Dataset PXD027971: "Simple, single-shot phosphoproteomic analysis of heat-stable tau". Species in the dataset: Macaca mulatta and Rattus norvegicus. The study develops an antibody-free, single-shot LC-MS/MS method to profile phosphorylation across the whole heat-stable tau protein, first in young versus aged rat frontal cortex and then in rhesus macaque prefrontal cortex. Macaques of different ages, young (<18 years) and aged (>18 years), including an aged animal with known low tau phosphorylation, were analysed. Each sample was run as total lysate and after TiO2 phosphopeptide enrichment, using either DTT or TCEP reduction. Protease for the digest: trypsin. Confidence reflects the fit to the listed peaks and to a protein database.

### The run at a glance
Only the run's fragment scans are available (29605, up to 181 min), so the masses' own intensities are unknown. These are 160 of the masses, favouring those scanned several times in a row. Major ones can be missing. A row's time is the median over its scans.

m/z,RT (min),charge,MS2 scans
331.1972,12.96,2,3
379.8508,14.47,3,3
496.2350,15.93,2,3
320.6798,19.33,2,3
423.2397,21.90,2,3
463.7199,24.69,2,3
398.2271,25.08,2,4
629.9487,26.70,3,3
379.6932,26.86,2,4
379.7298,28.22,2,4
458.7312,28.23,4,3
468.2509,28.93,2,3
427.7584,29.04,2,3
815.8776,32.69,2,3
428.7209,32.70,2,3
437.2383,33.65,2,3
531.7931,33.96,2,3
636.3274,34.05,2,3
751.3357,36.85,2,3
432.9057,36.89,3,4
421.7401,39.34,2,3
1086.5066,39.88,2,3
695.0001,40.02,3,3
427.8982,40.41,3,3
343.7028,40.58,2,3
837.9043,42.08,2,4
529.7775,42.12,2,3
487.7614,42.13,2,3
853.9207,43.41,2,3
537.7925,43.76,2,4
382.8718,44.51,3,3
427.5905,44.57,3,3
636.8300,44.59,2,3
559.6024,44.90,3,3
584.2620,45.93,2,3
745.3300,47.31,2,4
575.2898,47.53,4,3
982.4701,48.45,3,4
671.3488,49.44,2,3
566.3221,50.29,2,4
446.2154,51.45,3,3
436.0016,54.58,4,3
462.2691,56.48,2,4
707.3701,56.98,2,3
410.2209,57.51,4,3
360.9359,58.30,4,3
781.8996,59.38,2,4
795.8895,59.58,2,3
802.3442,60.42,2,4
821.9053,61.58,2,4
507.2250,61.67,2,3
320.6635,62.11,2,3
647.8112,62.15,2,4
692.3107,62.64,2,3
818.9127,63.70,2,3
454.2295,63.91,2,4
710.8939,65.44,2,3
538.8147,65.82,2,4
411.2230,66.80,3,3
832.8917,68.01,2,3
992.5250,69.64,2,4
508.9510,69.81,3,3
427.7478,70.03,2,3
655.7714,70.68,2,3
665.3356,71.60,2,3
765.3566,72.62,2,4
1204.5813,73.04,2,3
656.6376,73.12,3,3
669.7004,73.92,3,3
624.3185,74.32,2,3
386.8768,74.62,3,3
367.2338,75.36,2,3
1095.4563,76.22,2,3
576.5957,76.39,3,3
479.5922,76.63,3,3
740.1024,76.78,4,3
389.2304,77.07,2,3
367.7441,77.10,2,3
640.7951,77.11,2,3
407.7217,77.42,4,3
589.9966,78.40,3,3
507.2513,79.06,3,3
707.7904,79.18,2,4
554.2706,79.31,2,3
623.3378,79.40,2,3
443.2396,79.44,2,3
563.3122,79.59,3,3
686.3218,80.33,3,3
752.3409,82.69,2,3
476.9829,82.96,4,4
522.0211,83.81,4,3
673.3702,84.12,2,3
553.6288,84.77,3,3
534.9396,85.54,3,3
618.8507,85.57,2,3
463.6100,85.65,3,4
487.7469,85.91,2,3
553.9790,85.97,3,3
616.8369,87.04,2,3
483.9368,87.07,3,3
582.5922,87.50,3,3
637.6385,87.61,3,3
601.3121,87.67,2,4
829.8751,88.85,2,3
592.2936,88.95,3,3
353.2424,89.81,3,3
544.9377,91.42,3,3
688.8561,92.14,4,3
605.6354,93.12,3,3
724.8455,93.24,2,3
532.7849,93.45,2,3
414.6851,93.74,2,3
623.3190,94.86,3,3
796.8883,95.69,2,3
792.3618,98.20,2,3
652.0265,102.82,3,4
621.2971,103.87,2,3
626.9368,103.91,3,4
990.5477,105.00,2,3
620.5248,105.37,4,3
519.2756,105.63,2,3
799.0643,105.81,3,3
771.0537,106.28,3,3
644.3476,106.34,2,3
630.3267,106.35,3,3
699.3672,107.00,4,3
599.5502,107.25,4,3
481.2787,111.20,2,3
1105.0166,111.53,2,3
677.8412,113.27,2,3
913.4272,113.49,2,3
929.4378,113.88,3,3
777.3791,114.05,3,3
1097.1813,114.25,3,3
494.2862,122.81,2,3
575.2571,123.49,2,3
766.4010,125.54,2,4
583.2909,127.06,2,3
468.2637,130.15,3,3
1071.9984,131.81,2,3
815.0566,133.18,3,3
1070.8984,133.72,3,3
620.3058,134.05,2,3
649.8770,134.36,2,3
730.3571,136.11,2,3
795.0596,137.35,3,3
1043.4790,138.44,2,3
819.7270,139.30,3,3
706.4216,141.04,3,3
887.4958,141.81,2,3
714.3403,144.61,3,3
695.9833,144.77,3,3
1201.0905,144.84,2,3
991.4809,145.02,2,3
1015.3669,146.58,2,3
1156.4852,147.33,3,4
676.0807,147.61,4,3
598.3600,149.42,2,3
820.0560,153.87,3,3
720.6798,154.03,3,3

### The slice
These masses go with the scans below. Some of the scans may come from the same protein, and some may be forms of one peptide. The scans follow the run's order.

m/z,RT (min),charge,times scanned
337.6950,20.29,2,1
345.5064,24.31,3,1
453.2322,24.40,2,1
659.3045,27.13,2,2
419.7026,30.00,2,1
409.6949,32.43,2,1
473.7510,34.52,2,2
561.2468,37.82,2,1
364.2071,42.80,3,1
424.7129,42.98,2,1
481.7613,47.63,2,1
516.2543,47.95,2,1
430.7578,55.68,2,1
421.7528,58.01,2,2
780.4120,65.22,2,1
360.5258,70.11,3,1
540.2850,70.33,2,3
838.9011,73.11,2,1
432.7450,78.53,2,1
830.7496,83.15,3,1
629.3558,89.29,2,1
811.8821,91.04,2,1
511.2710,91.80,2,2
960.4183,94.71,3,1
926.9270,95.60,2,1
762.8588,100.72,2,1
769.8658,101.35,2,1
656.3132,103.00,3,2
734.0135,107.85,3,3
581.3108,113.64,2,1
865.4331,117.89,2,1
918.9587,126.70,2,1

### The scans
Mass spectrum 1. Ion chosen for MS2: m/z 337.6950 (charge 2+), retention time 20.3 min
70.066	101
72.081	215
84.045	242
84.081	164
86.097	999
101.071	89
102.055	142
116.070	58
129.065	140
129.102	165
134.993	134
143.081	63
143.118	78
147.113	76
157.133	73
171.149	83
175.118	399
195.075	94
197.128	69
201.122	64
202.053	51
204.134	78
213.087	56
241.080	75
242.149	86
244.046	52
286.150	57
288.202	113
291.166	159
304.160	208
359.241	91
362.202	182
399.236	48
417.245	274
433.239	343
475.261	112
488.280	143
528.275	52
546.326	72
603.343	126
Peak labels: y1 +K 147.11; y2 +G 204.13; y3 +S 291.17; y4 +A 362.20; y5 +A 433.24; y6 +L 546.33; y7 +G 603.34; b2 +AG 129.07; b3 +L 242.15; b7 528.28; y1-18 129.10; a2 101.07; internal AA 143.08; K-17 immonium 84.08; L/I immonium 86.10
Possible peptides:
  AGLAASGK, 99%
Protein: G protein-regulated inducer of neurite outgrowth 1 (GPRIN1, H9FPJ5)

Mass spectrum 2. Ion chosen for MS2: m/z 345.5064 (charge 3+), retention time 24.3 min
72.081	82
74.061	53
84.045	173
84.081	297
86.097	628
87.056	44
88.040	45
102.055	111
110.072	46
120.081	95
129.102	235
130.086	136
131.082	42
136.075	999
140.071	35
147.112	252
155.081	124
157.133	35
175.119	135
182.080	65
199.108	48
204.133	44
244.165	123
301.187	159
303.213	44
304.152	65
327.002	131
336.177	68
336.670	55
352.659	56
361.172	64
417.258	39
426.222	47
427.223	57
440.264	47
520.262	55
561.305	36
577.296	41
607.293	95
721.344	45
Peak labels: y1 +R 175.12; y2 +K 303.21; y3 +N 417.26; y4 +C 520.26; y5 +S 607.29; y5(2+) 304.15; y6 +N 721.34; y6(2+) 361.17; y6-17(2+) 352.66; a1 102.06; E-18 immonium 84.05; K-17 immonium 84.08; L/I immonium 86.10; N immonium 87.06
Possible peptides:
  EALNSCNKR, 99%
Protein: Nucleolin (NCL, H9H3Z4)

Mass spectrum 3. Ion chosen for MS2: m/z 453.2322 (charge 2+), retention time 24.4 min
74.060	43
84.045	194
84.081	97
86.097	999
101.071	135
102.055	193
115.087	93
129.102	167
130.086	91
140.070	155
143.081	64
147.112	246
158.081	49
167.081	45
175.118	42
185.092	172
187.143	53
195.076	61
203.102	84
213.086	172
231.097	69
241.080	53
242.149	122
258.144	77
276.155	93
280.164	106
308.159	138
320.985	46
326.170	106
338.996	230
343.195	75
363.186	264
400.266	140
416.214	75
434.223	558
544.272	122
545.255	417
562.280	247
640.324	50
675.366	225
Peak labels: y1 +K 147.11; y2 +E 276.16; y3 +S 363.19; y4 +A 434.22; y5 +Q 562.28; y6 +L 675.37; b2 +ET 231.10; y1-18 129.10; y1-17 130.09; y2-18 258.14; y4-18 416.21; y5-18 544.27; y5-17 545.26; b2-18 213.09; b3-18 326.17; a1 102.06; a2 203.10; internal LQ 242.15; internal TLQ 343.20; T immonium 74.06; E-18 immonium 84.05; K-17 immonium 84.08; L/I immonium 86.10; Q immonium 101.07
Possible peptides:
  ETLQASEK, 99%
Protein: G protein-regulated inducer of neurite outgrowth 1 (GPRIN1, H9FPJ5)

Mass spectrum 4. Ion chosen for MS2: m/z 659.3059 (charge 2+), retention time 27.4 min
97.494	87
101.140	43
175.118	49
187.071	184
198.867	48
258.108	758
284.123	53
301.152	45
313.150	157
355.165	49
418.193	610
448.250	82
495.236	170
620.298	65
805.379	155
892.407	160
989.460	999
Peak labels: y1 +R 175.12; y4 +SVS 448.25; y6 +GD 620.30; y8 +GQ 805.38; y9 +S 892.41; y10 +P 989.46; y10(2+) 495.24; b2 +AD 187.07; b3 +A 258.11; internal APSG 313.15
Possible peptides:
  ADAAPSGQGDSVSR, 99%
Protein: G protein-regulated inducer of neurite outgrowth 1 (GPRIN1, H9FPJ5)

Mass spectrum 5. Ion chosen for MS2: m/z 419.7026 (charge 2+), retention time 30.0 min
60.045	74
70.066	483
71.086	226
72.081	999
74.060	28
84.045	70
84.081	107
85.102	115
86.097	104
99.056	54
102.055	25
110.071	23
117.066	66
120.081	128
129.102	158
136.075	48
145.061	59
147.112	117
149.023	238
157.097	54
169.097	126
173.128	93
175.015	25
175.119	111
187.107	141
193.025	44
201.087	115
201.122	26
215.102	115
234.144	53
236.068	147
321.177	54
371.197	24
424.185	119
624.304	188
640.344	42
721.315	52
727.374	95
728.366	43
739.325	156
Peak labels: y1 +K 147.11; y2 +S 234.14; y3 +S 321.18; y4 +C 424.19; y6 +SL 624.30; y7 +D 739.33; b2 +VD 215.10; y1-18 129.10; y7-18 721.32; a2 187.11; internal SL-28 173.13; internal SL 201.12; S immonium 60.05; V immonium 72.08; K-17 immonium 84.08; L/I immonium 86.10
Possible peptides:
  VDSLCSSK, 99%
Protein: G protein-regulated inducer of neurite outgrowth 1 (GPRIN1, H9FPJ5)

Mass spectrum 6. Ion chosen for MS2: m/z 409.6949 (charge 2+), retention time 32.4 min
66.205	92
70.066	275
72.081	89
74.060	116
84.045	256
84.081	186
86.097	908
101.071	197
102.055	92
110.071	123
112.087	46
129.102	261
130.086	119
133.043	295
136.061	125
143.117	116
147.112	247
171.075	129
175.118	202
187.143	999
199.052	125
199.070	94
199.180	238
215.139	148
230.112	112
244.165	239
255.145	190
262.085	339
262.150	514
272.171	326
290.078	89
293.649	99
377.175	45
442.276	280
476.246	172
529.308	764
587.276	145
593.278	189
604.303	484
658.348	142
Peak labels: y1 +R 175.12; y2 +P 272.17; y4 +GL 442.28; y5 +S 529.31; y6 +E 658.35; b2 +C[Carbamidomethyl]E 290.08; y2-17 255.15; a1 133.04; a2 262.09; P immonium 70.07; E-18 immonium 84.05; L/I immonium 86.10; E immonium 102.06; R-17 immonium 112.09
Possible peptides:
  C[Carbamidomethyl]ESGLPR, 99%
Protein: Neuronal pentraxin receptor (NPTXR, H9FS44)

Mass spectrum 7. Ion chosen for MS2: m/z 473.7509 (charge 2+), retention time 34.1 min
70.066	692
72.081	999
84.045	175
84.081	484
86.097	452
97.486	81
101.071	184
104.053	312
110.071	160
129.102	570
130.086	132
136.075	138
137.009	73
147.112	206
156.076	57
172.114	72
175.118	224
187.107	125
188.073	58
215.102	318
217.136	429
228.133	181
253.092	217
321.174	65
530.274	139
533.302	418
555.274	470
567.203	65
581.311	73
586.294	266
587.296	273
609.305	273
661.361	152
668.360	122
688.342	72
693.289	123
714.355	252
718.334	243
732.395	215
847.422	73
Peak labels: y1 +R 175.12; y5 533.30; y6 +Q 661.36; y7 +A 732.40; y8 +D 847.42; b2 +VD 215.10; a2 187.11; V immonium 72.08; Q-17 immonium 84.05; L/I immonium 86.10; Q immonium 101.07
Possible peptides:
  VDAQGTLSR, 99%
Protein: Myelin basic protein (EGK_09789, A0A8J8YSG1)

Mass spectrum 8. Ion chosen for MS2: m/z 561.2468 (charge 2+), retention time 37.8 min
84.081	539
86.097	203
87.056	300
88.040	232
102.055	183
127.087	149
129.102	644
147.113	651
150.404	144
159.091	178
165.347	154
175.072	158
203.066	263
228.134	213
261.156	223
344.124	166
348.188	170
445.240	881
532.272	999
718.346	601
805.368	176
Peak labels: y1 +K 147.11; y2 +N 261.16; y3 +S 348.19; y4 +P 445.24; y5 +S 532.27; y6 +W 718.35; b2 +DS 203.07; y1-18 129.10; a1 88.04; a2 175.07; K-17 immonium 84.08; N immonium 87.06; W immonium 159.09
Possible peptides:
  DSNSWSPSNK, 99%
Protein: Neurabin-1 (PPP1R9A, H9FWV4)

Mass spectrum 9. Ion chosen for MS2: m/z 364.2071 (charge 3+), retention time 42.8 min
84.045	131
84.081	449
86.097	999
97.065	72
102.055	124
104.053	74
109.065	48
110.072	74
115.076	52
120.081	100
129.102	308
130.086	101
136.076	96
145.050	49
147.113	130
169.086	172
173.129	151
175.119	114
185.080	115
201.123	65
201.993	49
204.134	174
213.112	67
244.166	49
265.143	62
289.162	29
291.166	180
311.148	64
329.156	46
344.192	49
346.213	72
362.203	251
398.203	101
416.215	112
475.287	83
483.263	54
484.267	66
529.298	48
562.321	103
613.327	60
Peak labels: y1 +K 147.11; y2 +G 204.13; y3 +S 291.17; y4 +A 362.20; y5 +L 475.29; y6 +S 562.32; b4 416.22; b5 +I 529.30; y1-18 129.10; y1-17 130.09; y4-18 344.19; b4-18 398.20; internal SI-28 173.13; internal SI 201.12; E-18 immonium 84.05; K-17 immonium 84.08; L/I immonium 86.10; E immonium 102.06
Possible peptides:
  KAESISLASGK, 99%
Protein: G protein-regulated inducer of neurite outgrowth 1 (GPRIN1, H9FPJ5)

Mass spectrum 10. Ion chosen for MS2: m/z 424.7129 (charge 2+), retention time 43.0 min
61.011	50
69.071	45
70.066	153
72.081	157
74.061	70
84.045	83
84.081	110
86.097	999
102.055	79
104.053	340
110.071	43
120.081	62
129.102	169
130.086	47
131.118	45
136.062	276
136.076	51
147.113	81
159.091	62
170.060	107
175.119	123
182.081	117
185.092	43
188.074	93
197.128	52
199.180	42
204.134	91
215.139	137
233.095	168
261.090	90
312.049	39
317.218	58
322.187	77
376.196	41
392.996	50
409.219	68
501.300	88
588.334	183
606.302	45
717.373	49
Peak labels: y1 +K 147.11; y2 +G 204.13; y3 +L 317.22; y5 +PS 501.30; y6 +S 588.33; y7 +E 717.37; b2 +ME 261.09; y1-18 129.10; y1-17 130.09; a2 233.10; internal SP 185.09; P immonium 70.07; E-18 immonium 84.05; K-17 immonium 84.08; L/I immonium 86.10; E immonium 102.06; M immonium 104.05
Possible peptides:
  MESPSLGK, 99%
Protein: G protein-regulated inducer of neurite outgrowth 1 (GPRIN1, H9FPJ5)

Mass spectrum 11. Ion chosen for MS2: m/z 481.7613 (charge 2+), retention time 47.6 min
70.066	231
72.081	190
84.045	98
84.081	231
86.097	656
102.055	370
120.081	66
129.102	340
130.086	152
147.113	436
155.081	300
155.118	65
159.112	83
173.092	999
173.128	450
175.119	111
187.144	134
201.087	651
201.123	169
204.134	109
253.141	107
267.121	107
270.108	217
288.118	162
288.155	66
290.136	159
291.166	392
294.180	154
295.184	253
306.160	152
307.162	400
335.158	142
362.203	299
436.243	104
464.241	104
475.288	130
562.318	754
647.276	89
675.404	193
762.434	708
Compared with scan 9, this peptide measures about 128.09 Da lighter. The peaks in common include scan 9's y1, y2, y3, y4, y5 and y6. Shifted by that mass: scan 9's b4 to 288.12 (b3 here).
Peak labels: y1 +K 147.11; y2 +G 204.13; y3 +S 291.17; y4 +A 362.20; y5 +L 475.29; y6 +S 562.32; y7 +I 675.40; y8 +S 762.43; b2 +AE 201.09; b3 +S 288.12; y1-18 129.10; y1-17 130.09; b3-18 270.11; a2 173.09; internal SI-28 173.13; internal SI 201.12; internal SIS 288.16; E-18 immonium 84.05; K-17 immonium 84.08; L/I immonium 86.10; E immonium 102.06
Possible peptides:
  AESISLASGK, 99%
Protein: G protein-regulated inducer of neurite outgrowth 1 (GPRIN1, H9FPJ5)

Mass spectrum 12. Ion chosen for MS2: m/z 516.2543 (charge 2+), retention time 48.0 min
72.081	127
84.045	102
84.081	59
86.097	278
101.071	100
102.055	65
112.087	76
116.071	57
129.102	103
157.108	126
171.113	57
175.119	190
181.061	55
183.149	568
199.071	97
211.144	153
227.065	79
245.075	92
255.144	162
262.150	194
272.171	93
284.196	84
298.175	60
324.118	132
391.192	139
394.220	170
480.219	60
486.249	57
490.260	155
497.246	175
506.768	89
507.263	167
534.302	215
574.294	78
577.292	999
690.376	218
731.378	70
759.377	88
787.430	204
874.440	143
Peak labels: y1 +R 175.12; y2 +S 262.15; y3 +E 391.19; y4 +V 490.26; y5 +S 577.29; y6 +I 690.38; y7 +P 787.43; y7(2+) 394.22; b2 +ED 245.08; y1-18 157.11; b2-18 227.07; b3-18 324.12; a1 102.06; internal PI-28 183.15; internal PI 211.14; internal PIS 298.18; V immonium 72.08; E-18 immonium 84.05; L/I immonium 86.10; R-17 immonium 112.09
Possible peptides:
  EDPISVESR, 99%
Protein: G protein-regulated inducer of neurite outgrowth 1 (GPRIN1, H9FPJ5)
Likely co-fragmented peptide: RPAGDYVPR (2+, m/z 515.78): y2 272.17; b5 497.25; y4 534.30; b7 759.38; y8 874.44

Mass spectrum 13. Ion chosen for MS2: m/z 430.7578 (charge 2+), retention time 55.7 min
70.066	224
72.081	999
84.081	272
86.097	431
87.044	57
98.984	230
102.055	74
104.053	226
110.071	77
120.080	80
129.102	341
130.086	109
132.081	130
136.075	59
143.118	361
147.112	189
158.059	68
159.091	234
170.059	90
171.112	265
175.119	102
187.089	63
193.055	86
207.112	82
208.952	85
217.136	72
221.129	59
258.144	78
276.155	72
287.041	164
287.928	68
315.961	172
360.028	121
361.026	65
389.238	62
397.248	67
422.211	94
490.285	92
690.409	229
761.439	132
Peak labels: y1 +K 147.11; y2 +E 276.16; y3 +L 389.24; y4 +T 490.29; y7 +ASL 761.44; b2 +VA 171.11; b3 +S 258.14; y1-18 129.10; y1-17 130.09; a2 143.12; V immonium 72.08; K-17 immonium 84.08; L/I immonium 86.10; E immonium 102.06
Possible peptides:
  VASLTLEK, 99%
Protein: G protein-regulated inducer of neurite outgrowth 1 (GPRIN1, H9FPJ5)

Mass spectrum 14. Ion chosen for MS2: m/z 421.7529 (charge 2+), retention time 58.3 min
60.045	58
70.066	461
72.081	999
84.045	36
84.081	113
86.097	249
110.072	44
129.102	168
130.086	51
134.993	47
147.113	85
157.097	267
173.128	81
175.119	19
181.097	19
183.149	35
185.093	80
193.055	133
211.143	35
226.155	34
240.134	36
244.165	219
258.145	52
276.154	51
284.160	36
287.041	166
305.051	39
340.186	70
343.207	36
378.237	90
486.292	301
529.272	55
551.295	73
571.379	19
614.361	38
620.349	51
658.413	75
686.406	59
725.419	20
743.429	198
Peak labels: y1 +K 147.11; y2 +E 276.15; y4 +PL 486.29; y6 +SL 686.41; y7 +G 743.43; b2 +VG 157.10; y1-17 130.09; y2-18 258.15; y7-18 725.42; a2 129.10; internal LP-28 183.15; internal LP 211.14; internal PLE 340.19; S immonium 60.05; P immonium 70.07; V immonium 72.08; E-18 immonium 84.05; K-17 immonium 84.08; L/I immonium 86.10
Possible peptides:
  VGSLPLEK, 99%
Protein: G protein-regulated inducer of neurite outgrowth 1 (GPRIN1, H9FPJ5)

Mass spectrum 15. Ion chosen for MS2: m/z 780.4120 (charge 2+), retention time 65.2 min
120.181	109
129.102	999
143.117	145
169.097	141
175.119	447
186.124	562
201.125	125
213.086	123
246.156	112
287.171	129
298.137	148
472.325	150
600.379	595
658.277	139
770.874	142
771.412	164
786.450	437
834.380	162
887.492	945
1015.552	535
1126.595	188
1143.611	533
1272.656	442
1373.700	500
Peak labels: no assignments
Possible peptides: none found
Some peaks fit a peptide that may have been co-isolated: GKTEQQTADQLLAR (2+, m/z 779.91): y1 175.12; b2 186.12; y2 246.16; b3 287.17; y4 472.33; y5 600.38; y7 786.45; y8 887.49; y9 1015.55; y10 1143.61; y11 1272.66; y12 1373.70

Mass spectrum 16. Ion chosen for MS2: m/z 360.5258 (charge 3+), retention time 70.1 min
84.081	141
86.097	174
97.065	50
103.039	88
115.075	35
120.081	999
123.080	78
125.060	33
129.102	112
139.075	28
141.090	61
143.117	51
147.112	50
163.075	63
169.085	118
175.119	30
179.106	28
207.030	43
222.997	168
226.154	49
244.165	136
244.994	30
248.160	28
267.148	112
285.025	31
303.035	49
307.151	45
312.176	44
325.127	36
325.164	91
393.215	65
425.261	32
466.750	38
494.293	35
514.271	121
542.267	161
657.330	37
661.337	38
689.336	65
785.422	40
Peak labels: y1 +K 147.11; y2 +P 244.17; y8 785.42; y8(2+) 393.22; y9(2+) +F 466.75; y1-18 129.10; y2-18 226.15; a2 267.15; K-17 immonium 84.08; F immonium 120.08
Possible peptides:
  FFGGDRGVPK, 90%
Protein: Myelin basic protein (EGK_09789, A0A8J8YSG1)

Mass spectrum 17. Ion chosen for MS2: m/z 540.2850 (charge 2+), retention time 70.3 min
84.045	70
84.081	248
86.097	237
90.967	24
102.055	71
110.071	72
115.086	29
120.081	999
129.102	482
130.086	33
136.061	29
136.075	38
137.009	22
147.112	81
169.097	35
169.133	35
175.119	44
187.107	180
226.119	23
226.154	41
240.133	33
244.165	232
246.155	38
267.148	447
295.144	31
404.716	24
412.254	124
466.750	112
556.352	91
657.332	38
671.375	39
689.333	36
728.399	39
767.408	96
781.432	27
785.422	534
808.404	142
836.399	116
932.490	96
The same neutral mass as scan 16, in a different charge state and at about the same time. Shared peaks include that scan's y1, y2, y8 and y9(2+).
Peak labels: y1 +K 147.11; y2 +P 244.17; y5 +RGV 556.35; y6 +D 671.38; y7 +G 728.40; y8 +G 785.42; y9 +F 932.49; y9(2+) 466.75; b2 +FF 295.14; b8 836.40; y1-18 129.10; y1-17 130.09; y2-18 226.15; y8-18 767.41; a2 267.15; a8 808.40; K-17 immonium 84.08; F immonium 120.08
Possible peptides:
  FFGGDRGVPK, 99%
Protein: Myelin basic protein (EGK_09789, A0A8J8YSG1)

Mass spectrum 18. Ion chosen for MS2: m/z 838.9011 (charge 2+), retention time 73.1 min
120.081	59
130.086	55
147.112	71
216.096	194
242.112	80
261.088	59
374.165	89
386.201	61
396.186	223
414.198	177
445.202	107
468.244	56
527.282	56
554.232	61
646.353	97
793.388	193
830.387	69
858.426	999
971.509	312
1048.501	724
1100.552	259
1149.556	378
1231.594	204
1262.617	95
Peak labels: y1 +K 147.11; y7 646.35; y9 +PD 858.43; y10 +L 971.51; y11 +E 1100.55; y12 +M 1231.59; b4 374.17; b5 +A 445.20; y1-17 130.09; b3-18 242.11; internal TN 216.10; internal ME 261.09
Possible peptides:
  ASTNAMELPDTNGAGVK as its M+1 isotope, 90%
Protein: Leucine zipper protein 1 (LUZP1, A0A1D5Q724)

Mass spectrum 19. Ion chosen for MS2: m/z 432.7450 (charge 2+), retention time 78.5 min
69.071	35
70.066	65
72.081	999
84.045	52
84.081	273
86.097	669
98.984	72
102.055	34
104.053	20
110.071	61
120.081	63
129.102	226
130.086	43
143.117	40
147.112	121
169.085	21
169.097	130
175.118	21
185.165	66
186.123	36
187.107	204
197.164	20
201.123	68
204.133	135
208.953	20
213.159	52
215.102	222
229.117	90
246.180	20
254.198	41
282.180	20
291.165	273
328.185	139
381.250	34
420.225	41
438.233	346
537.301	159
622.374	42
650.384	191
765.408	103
Peak labels: y1 +K 147.11; y2 +G 204.13; y3 +S 291.17; y4 +F 438.23; y5 +V 537.30; y6 +L 650.38; y7 +D 765.41; b2 +VD 215.10; b3 +L 328.19; y1-18 129.10; y1-17 130.09; y2-18 186.12; y4-18 420.23; a2 187.11; internal LV-28 185.17; internal DL-28 201.12; internal LV 213.16; internal DL 229.12; V immonium 72.08; K-17 immonium 84.08; L/I immonium 86.10; F immonium 120.08
Possible peptides:
  VDLVFSGK, 99%
Protein: G protein-regulated inducer of neurite outgrowth 1 (GPRIN1, H9FPJ5)

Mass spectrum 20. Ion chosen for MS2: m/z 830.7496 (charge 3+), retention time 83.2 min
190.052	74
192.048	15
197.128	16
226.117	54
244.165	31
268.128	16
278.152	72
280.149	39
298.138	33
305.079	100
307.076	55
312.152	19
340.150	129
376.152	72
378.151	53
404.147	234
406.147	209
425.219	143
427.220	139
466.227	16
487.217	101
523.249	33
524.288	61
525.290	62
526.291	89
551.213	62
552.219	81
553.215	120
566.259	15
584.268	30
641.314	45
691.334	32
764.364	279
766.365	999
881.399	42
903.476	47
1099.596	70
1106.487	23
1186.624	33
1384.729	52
Peak labels: y2 +PK 244.17; y8 903.48; y10 +PV 1099.60; y11 +S 1186.62; y13 +PT 1384.73; b7 584.27; b10 +PEA 881.40; b7-18 566.26
Possible peptides:
  EGAASPAPEAPQPTSPVETSTQLPK, 90%
Protein: Coiled-coil domain containing 9 (CCDC9, A0A5F7ZUE4)

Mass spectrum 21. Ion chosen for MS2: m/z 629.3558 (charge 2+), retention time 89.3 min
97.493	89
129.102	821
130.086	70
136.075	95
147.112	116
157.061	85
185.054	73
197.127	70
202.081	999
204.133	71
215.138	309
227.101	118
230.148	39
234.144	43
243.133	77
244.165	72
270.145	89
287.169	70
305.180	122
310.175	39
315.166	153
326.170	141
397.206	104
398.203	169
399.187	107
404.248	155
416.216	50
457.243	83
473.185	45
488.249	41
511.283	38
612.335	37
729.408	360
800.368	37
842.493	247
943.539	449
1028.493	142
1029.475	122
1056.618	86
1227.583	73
Peak labels: y1 +K 147.11; y2 +S 234.14; y3 +A 305.18; y4 +V 404.25; y7 +VPE 729.41; y8 +L 842.49; y9 +T 943.54; y10 +I 1056.62; b2 +SN 202.08; b3 +I 315.17; b4 +T 416.22; y1-18 129.10; y1-17 130.09; y6-18 612.34; b2-17 185.05; b4-18 398.20; b4-17 399.19; b5-18 511.28; a3 287.17; internal VP 197.13; internal IT 215.14; internal PE 227.10; internal VPE 326.17; internal PEVA 397.21
Possible peptides:
  SNITLVPEVASK, 99%
Protein: Neurabin-1 (PPP1R9A, H9FWV4)

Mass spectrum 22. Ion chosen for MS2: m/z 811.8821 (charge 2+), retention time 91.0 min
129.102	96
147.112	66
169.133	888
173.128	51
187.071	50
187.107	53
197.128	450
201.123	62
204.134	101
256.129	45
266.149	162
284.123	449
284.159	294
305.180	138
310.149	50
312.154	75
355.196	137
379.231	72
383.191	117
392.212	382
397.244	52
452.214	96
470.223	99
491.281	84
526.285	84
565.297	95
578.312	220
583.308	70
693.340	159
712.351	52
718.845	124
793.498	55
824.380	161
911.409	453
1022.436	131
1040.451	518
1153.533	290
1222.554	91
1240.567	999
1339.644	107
Peak labels: y1 +K 147.11; y2 +G 204.13; y3 +T 305.18; y4 +S 392.21; y5 +V 491.28; y6 +S 578.31; y7 +D 693.34; y8 +M 824.38; y9 +S 911.41; y10 +E 1040.45; y11 +L 1153.53; y12 +S 1240.57; y13 +V 1339.64; y14(2+) +P 718.85; b2 +AD 187.07; b3 +P 284.12; b4 +V 383.19; b5 +S 470.22; b6 +L 583.31; b7 +E 712.35; y1-18 129.10; y2-17 187.11; y10-18 1022.44; y12-18 1222.55; b5-18 452.21; b6-18 565.30; a3 256.13; a4 355.20; internal PV-28 169.13; internal SL-28 173.13; internal PV 197.13; internal SL 201.12; internal PVS-18 266.15; internal PVS 284.16; internal DPV 312.15; internal PVSL 397.24; internal PVSLE 526.29
Possible peptides:
  ADPVSLESMDSVSTGK, 99%
Protein: G protein-regulated inducer of neurite outgrowth 1 (GPRIN1, H9FPJ5)

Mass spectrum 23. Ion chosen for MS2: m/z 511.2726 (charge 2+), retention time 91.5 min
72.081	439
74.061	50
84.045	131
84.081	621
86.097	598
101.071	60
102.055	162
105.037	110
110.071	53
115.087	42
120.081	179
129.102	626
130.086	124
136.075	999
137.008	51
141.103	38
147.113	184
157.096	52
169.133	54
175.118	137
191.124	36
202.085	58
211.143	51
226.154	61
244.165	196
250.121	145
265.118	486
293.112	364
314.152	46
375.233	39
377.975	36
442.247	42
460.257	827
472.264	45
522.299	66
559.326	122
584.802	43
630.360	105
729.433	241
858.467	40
Peak labels: y1 +K 147.11; y2 +C 250.12; y4 +PL 460.26; y5 +V 559.33; y6 +A 630.36; y7 +V 729.43; y8 +E 858.47; b2 +YE 293.11; y1-18 129.10; y1-17 130.09; y4-18 442.25; a2 265.12; internal PL 211.14; internal PLC 314.15; V immonium 72.08; E-18 immonium 84.05; K-17 immonium 84.08; L/I immonium 86.10; E immonium 102.06; Y immonium 136.08
Possible peptides:
  YEVAVPLCK, 99%
Protein: Kinesin light chain (KLC1, F7H167) (or a close relative)

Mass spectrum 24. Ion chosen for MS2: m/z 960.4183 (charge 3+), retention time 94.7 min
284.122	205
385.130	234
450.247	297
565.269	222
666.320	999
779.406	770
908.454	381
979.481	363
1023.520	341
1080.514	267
Peak labels: y3 +FQR 450.25; y4 +D 565.27; y5 +T 666.32; y6 +I 779.41; y7 +E 908.45; y8 +A 979.48; y9 +T 1080.51; internal GPE 284.12
Possible peptides:
  AEEEGSEATPEAGPEGQETAEITDFQR as its M+1 isotope, 70%
  AEEEGSEATPEAGPEGQ[Deamidated]ETAEITDFQR, 20%
Protein: Coiled-coil domain containing 9 (CCDC9, A0A5F7ZUE4)

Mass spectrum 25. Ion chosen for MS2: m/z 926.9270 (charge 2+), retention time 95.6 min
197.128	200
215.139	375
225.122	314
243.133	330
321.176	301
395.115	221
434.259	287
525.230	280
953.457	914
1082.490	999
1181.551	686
Peak labels: y3 +SSK 321.18; y4 +L 434.26; y9 953.46; y10 +E 1082.49; y11 +V 1181.55; b2 +EL 243.13; b2-18 225.12; b5-18 525.23; a2 215.14
Possible peptides:
  ELENGEVEGEDAFLSSK, 90%
Protein: Leucine zipper protein 1 (LUZP1, A0A1D5Q724)

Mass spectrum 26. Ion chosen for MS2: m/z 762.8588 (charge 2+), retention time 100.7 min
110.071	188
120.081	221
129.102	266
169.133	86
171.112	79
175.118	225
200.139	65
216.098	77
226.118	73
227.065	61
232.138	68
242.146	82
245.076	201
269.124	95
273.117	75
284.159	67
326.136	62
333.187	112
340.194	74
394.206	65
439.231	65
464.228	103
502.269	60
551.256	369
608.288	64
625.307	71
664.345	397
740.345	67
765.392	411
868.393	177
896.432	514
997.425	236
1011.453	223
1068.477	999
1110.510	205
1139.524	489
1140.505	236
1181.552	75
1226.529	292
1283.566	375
Peak labels: y1 +R 175.12; y2 +G 232.14; y3 +T 333.19; y4 +M 464.23; y5 +S 551.26; y6 +L 664.35; y7 +T 765.39; y8 +M 896.43; y9 +D 1011.45; y10 +G 1068.48; y11 +A 1139.52; y12 +S 1226.53; y13 +G 1283.57; b3 +AGL 242.15; b6-18 439.23; internal GL 171.11; internal GSA 216.10; internal GSAG 273.12
Possible peptides:
  AGLGSAGDMTLSMTGR, 99%
Protein: Coiled-coil domain containing 9 (CCDC9, A0A5F7ZUE4)

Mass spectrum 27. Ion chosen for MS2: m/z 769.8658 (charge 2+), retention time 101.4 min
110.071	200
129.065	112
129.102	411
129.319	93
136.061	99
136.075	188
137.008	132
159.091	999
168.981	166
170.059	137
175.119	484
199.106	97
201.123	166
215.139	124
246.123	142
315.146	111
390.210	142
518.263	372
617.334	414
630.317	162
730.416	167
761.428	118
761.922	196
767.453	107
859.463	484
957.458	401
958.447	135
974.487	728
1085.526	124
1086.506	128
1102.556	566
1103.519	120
Peak labels: y1 +R 175.12; y4 +GTG 390.21; y5 +Q 518.26; y6 +V 617.33; y7 +I 730.42; y8 +E 859.46; y9 +D 974.49; y10 +Q 1102.56; y9-17 957.46; y10-17 1085.53; internal WQ 315.15; Y immonium 136.08; W immonium 159.09
Possible peptides:
  YSWQDEIVQGTGR, 99%
Protein: Synemin (SYNM, F7C3M5)

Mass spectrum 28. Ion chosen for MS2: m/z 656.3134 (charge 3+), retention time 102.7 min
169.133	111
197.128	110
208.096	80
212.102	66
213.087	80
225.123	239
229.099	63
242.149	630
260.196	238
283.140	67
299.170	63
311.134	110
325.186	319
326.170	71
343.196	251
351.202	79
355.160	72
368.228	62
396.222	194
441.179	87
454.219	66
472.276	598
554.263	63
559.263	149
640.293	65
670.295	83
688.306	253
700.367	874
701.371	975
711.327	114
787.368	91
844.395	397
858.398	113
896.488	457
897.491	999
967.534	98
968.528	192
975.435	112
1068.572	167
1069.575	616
Peak labels: no assignments
Possible peptides: unassigned

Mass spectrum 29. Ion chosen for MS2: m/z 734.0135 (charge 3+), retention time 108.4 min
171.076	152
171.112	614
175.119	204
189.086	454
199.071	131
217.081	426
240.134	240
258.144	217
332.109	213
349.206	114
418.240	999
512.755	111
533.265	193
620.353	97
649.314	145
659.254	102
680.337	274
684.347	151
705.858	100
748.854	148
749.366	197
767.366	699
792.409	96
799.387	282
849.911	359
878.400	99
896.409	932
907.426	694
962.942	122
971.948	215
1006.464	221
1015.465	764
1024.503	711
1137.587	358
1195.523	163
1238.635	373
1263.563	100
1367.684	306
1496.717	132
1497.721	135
Peak labels: y1 +R 175.12; y4 +GSV 418.24; y5 +D 533.27; y6 +F 680.34; y7 +S 767.37; y8 +E 896.41; y9 +K 1024.50; y9(2+) 512.76; y10 +L 1137.59; y11 +T 1238.64; y12 +E 1367.68; y12(2+) 684.35; y13 +E 1496.72; y14(2+) +T 799.39; y15(2+) +T 849.91; y16(2+) +D 907.43; y17(2+) +E 971.95; y18(2+) +S 1015.47; b2 +GL 171.11; b3 +S 258.14; y8-18 878.40; y17-18(2+) 962.94; y18-18(2+) 1006.46; b3-18 240.13; internal SE-28 189.09; internal SE-18 199.07; internal SE 217.08; internal SED 332.11; y13+i 1497.72
Possible peptides:
  GLSEDTTEETLKESFDGSVR, 99%
Protein: Nucleolin (NCL, H9H3Z4)

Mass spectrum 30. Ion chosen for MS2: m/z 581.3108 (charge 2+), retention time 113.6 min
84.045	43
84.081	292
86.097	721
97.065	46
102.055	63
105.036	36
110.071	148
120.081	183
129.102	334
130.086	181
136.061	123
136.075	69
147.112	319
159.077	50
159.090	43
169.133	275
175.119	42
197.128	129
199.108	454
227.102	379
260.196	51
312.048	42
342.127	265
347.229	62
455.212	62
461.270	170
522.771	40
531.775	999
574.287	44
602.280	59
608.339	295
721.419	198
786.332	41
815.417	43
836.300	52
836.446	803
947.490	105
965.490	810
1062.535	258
Peak labels: y1 +K 147.11; y2 +L 260.20; y3 +S 347.23; y4 +N 461.27; y5 +F 608.34; y6 +L 721.42; y7 +D 836.45; y8 +E 965.49; y9 +P 1062.54; y9(2+) 531.78; b2 +VP 197.13; y1-18 129.10; y1-17 130.09; y8-18 947.49; y9-18(2+) 522.77; a2 169.13; internal PE-28 199.11; internal PE 227.10; internal PED 342.13; internal PEDL 455.21; internal PEDLF 602.28; E-18 immonium 84.05; K-17 immonium 84.08; L/I immonium 86.10; E immonium 102.06; F immonium 120.08
Possible peptides:
  VPEDLFNSLK, 75%

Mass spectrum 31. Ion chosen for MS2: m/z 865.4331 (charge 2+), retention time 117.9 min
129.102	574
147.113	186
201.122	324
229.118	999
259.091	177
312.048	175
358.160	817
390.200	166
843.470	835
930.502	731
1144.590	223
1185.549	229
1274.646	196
Peak labels: y1 +K 147.11; y8 843.47; y9 +S 930.50; y11 +DV 1144.59; b2 +VE 229.12; b3 +E 358.16; y1-18 129.10; a2 201.12; internal EE 259.09
Possible peptides:
  VEEVEDVSPGSWGLVK, 90%
Protein: Synemin (SYNM, F7C3M5)

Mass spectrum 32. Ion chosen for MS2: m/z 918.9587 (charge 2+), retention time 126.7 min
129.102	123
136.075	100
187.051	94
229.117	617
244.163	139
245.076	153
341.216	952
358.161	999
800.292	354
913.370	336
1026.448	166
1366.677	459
Peak labels: y2 +PK 244.16; y3 +P 341.22; y12 1366.68; b2 +LD 229.12; b3 +E 358.16; y1-18 129.10; internal DE 245.08
Possible peptides:
  LDEIPDDEDLDLIPPK, 90%
Protein: Family with sequence similarity 219 member A (FAM219A, F7HCD2)

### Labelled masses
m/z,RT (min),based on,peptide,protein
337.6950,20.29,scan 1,AGLAASGK,GPRIN1
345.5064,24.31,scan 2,EALNSCNKR,NCL
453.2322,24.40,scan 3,ETLQASEK,GPRIN1
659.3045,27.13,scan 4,ADAAPSGQGDSVSR,GPRIN1
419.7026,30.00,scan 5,VDSLCSSK,GPRIN1
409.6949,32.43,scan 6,C[Carbamidomethyl]ESGLPR,NPTXR
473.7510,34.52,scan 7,VDAQGTLSR,Myelin basic protein (A0A8J8YSG1)
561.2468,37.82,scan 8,DSNSWSPSNK,PPP1R9A
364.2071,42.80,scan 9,KAESISLASGK,GPRIN1
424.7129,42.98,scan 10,MESPSLGK,GPRIN1
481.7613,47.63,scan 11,AESISLASGK,GPRIN1
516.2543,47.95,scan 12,EDPISVESR,GPRIN1
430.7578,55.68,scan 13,VASLTLEK,GPRIN1
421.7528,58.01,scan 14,VGSLPLEK,GPRIN1
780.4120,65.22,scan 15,unlabelled,-
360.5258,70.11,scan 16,FFGGDRGVPK,Myelin basic protein (A0A8J8YSG1)
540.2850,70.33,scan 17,FFGGDRGVPK,Myelin basic protein (A0A8J8YSG1)
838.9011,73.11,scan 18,ASTNAMELPDTNGAGVK as its M+1 isotope,LUZP1
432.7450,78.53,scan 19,VDLVFSGK,GPRIN1
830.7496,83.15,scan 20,EGAASPAPEAPQPTSPVETSTQLPK,CCDC9
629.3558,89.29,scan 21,SNITLVPEVASK,PPP1R9A
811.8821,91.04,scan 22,ADPVSLESMDSVSTGK,GPRIN1
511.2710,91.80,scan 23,YEVAVPLCK,KLC1 (or a close relative)
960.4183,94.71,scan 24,AEEEGSEATPEAGPEGQETAEITDFQR as its M+1 isotope (uncertain),CCDC9
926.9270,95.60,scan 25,ELENGEVEGEDAFLSSK,LUZP1
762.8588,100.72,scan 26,AGLGSAGDMTLSMTGR,CCDC9
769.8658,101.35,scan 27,YSWQDEIVQGTGR,SYNM
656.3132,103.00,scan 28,unlabelled,-
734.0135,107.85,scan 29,GLSEDTTEETLKESFDGSVR,NCL
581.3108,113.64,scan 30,VPEDLFNSLK (uncertain),-
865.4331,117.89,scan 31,VEEVEDVSPGSWGLVK,SYNM
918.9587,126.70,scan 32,LDEIPDDEDLDLIPPK,FAM219A

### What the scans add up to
- Scans 1, 3, 4, 5, 9, 10, 11, 12, 13, 14, 19 and 22: 12 peptides of G protein-regulated inducer of neurite outgrowth 1 (GPRIN1, H9FPJ5). These scans cover residues 217-224, 281-288, 297-312, 463-471, 526-533, 558-571, 605-612, 661-668, 676-686 and 703-718 of its 1013 residues.
- Scans 2 and 29: 2 peptides of Nucleolin (NCL, H9H3Z4). These scans cover residues 539-547 and 579-598 of its 711 residues.
- Scans 7, 16 and 17: 2 peptides of Myelin basic protein (EGK_09789, A0A8J8YSG1). These scans cover residues 178-187 and 278-286 of its 304 residues.
- Scans 8 and 21: 2 peptides of Neurabin-1 (PPP1R9A, H9FWV4). These scans cover residues 254-263 and 274-285 of its 1319 residues.
- Scans 18 and 25: 2 peptides of Leucine zipper protein 1 (LUZP1, A0A1D5Q724). These scans cover residues 352-368 and 723-739 of its 1075 residues.
- Scans 20, 24 and 26: 3 peptides of Coiled-coil domain containing 9 (CCDC9, A0A5F7ZUE4). These scans cover residues 244-259, 372-396 and 542-568 of its 585 residues.
- Scans 27 and 31: 2 peptides of Synemin (SYNM, F7C3M5). These scans cover residues 770-785 and 863-875 of its 1565 residues.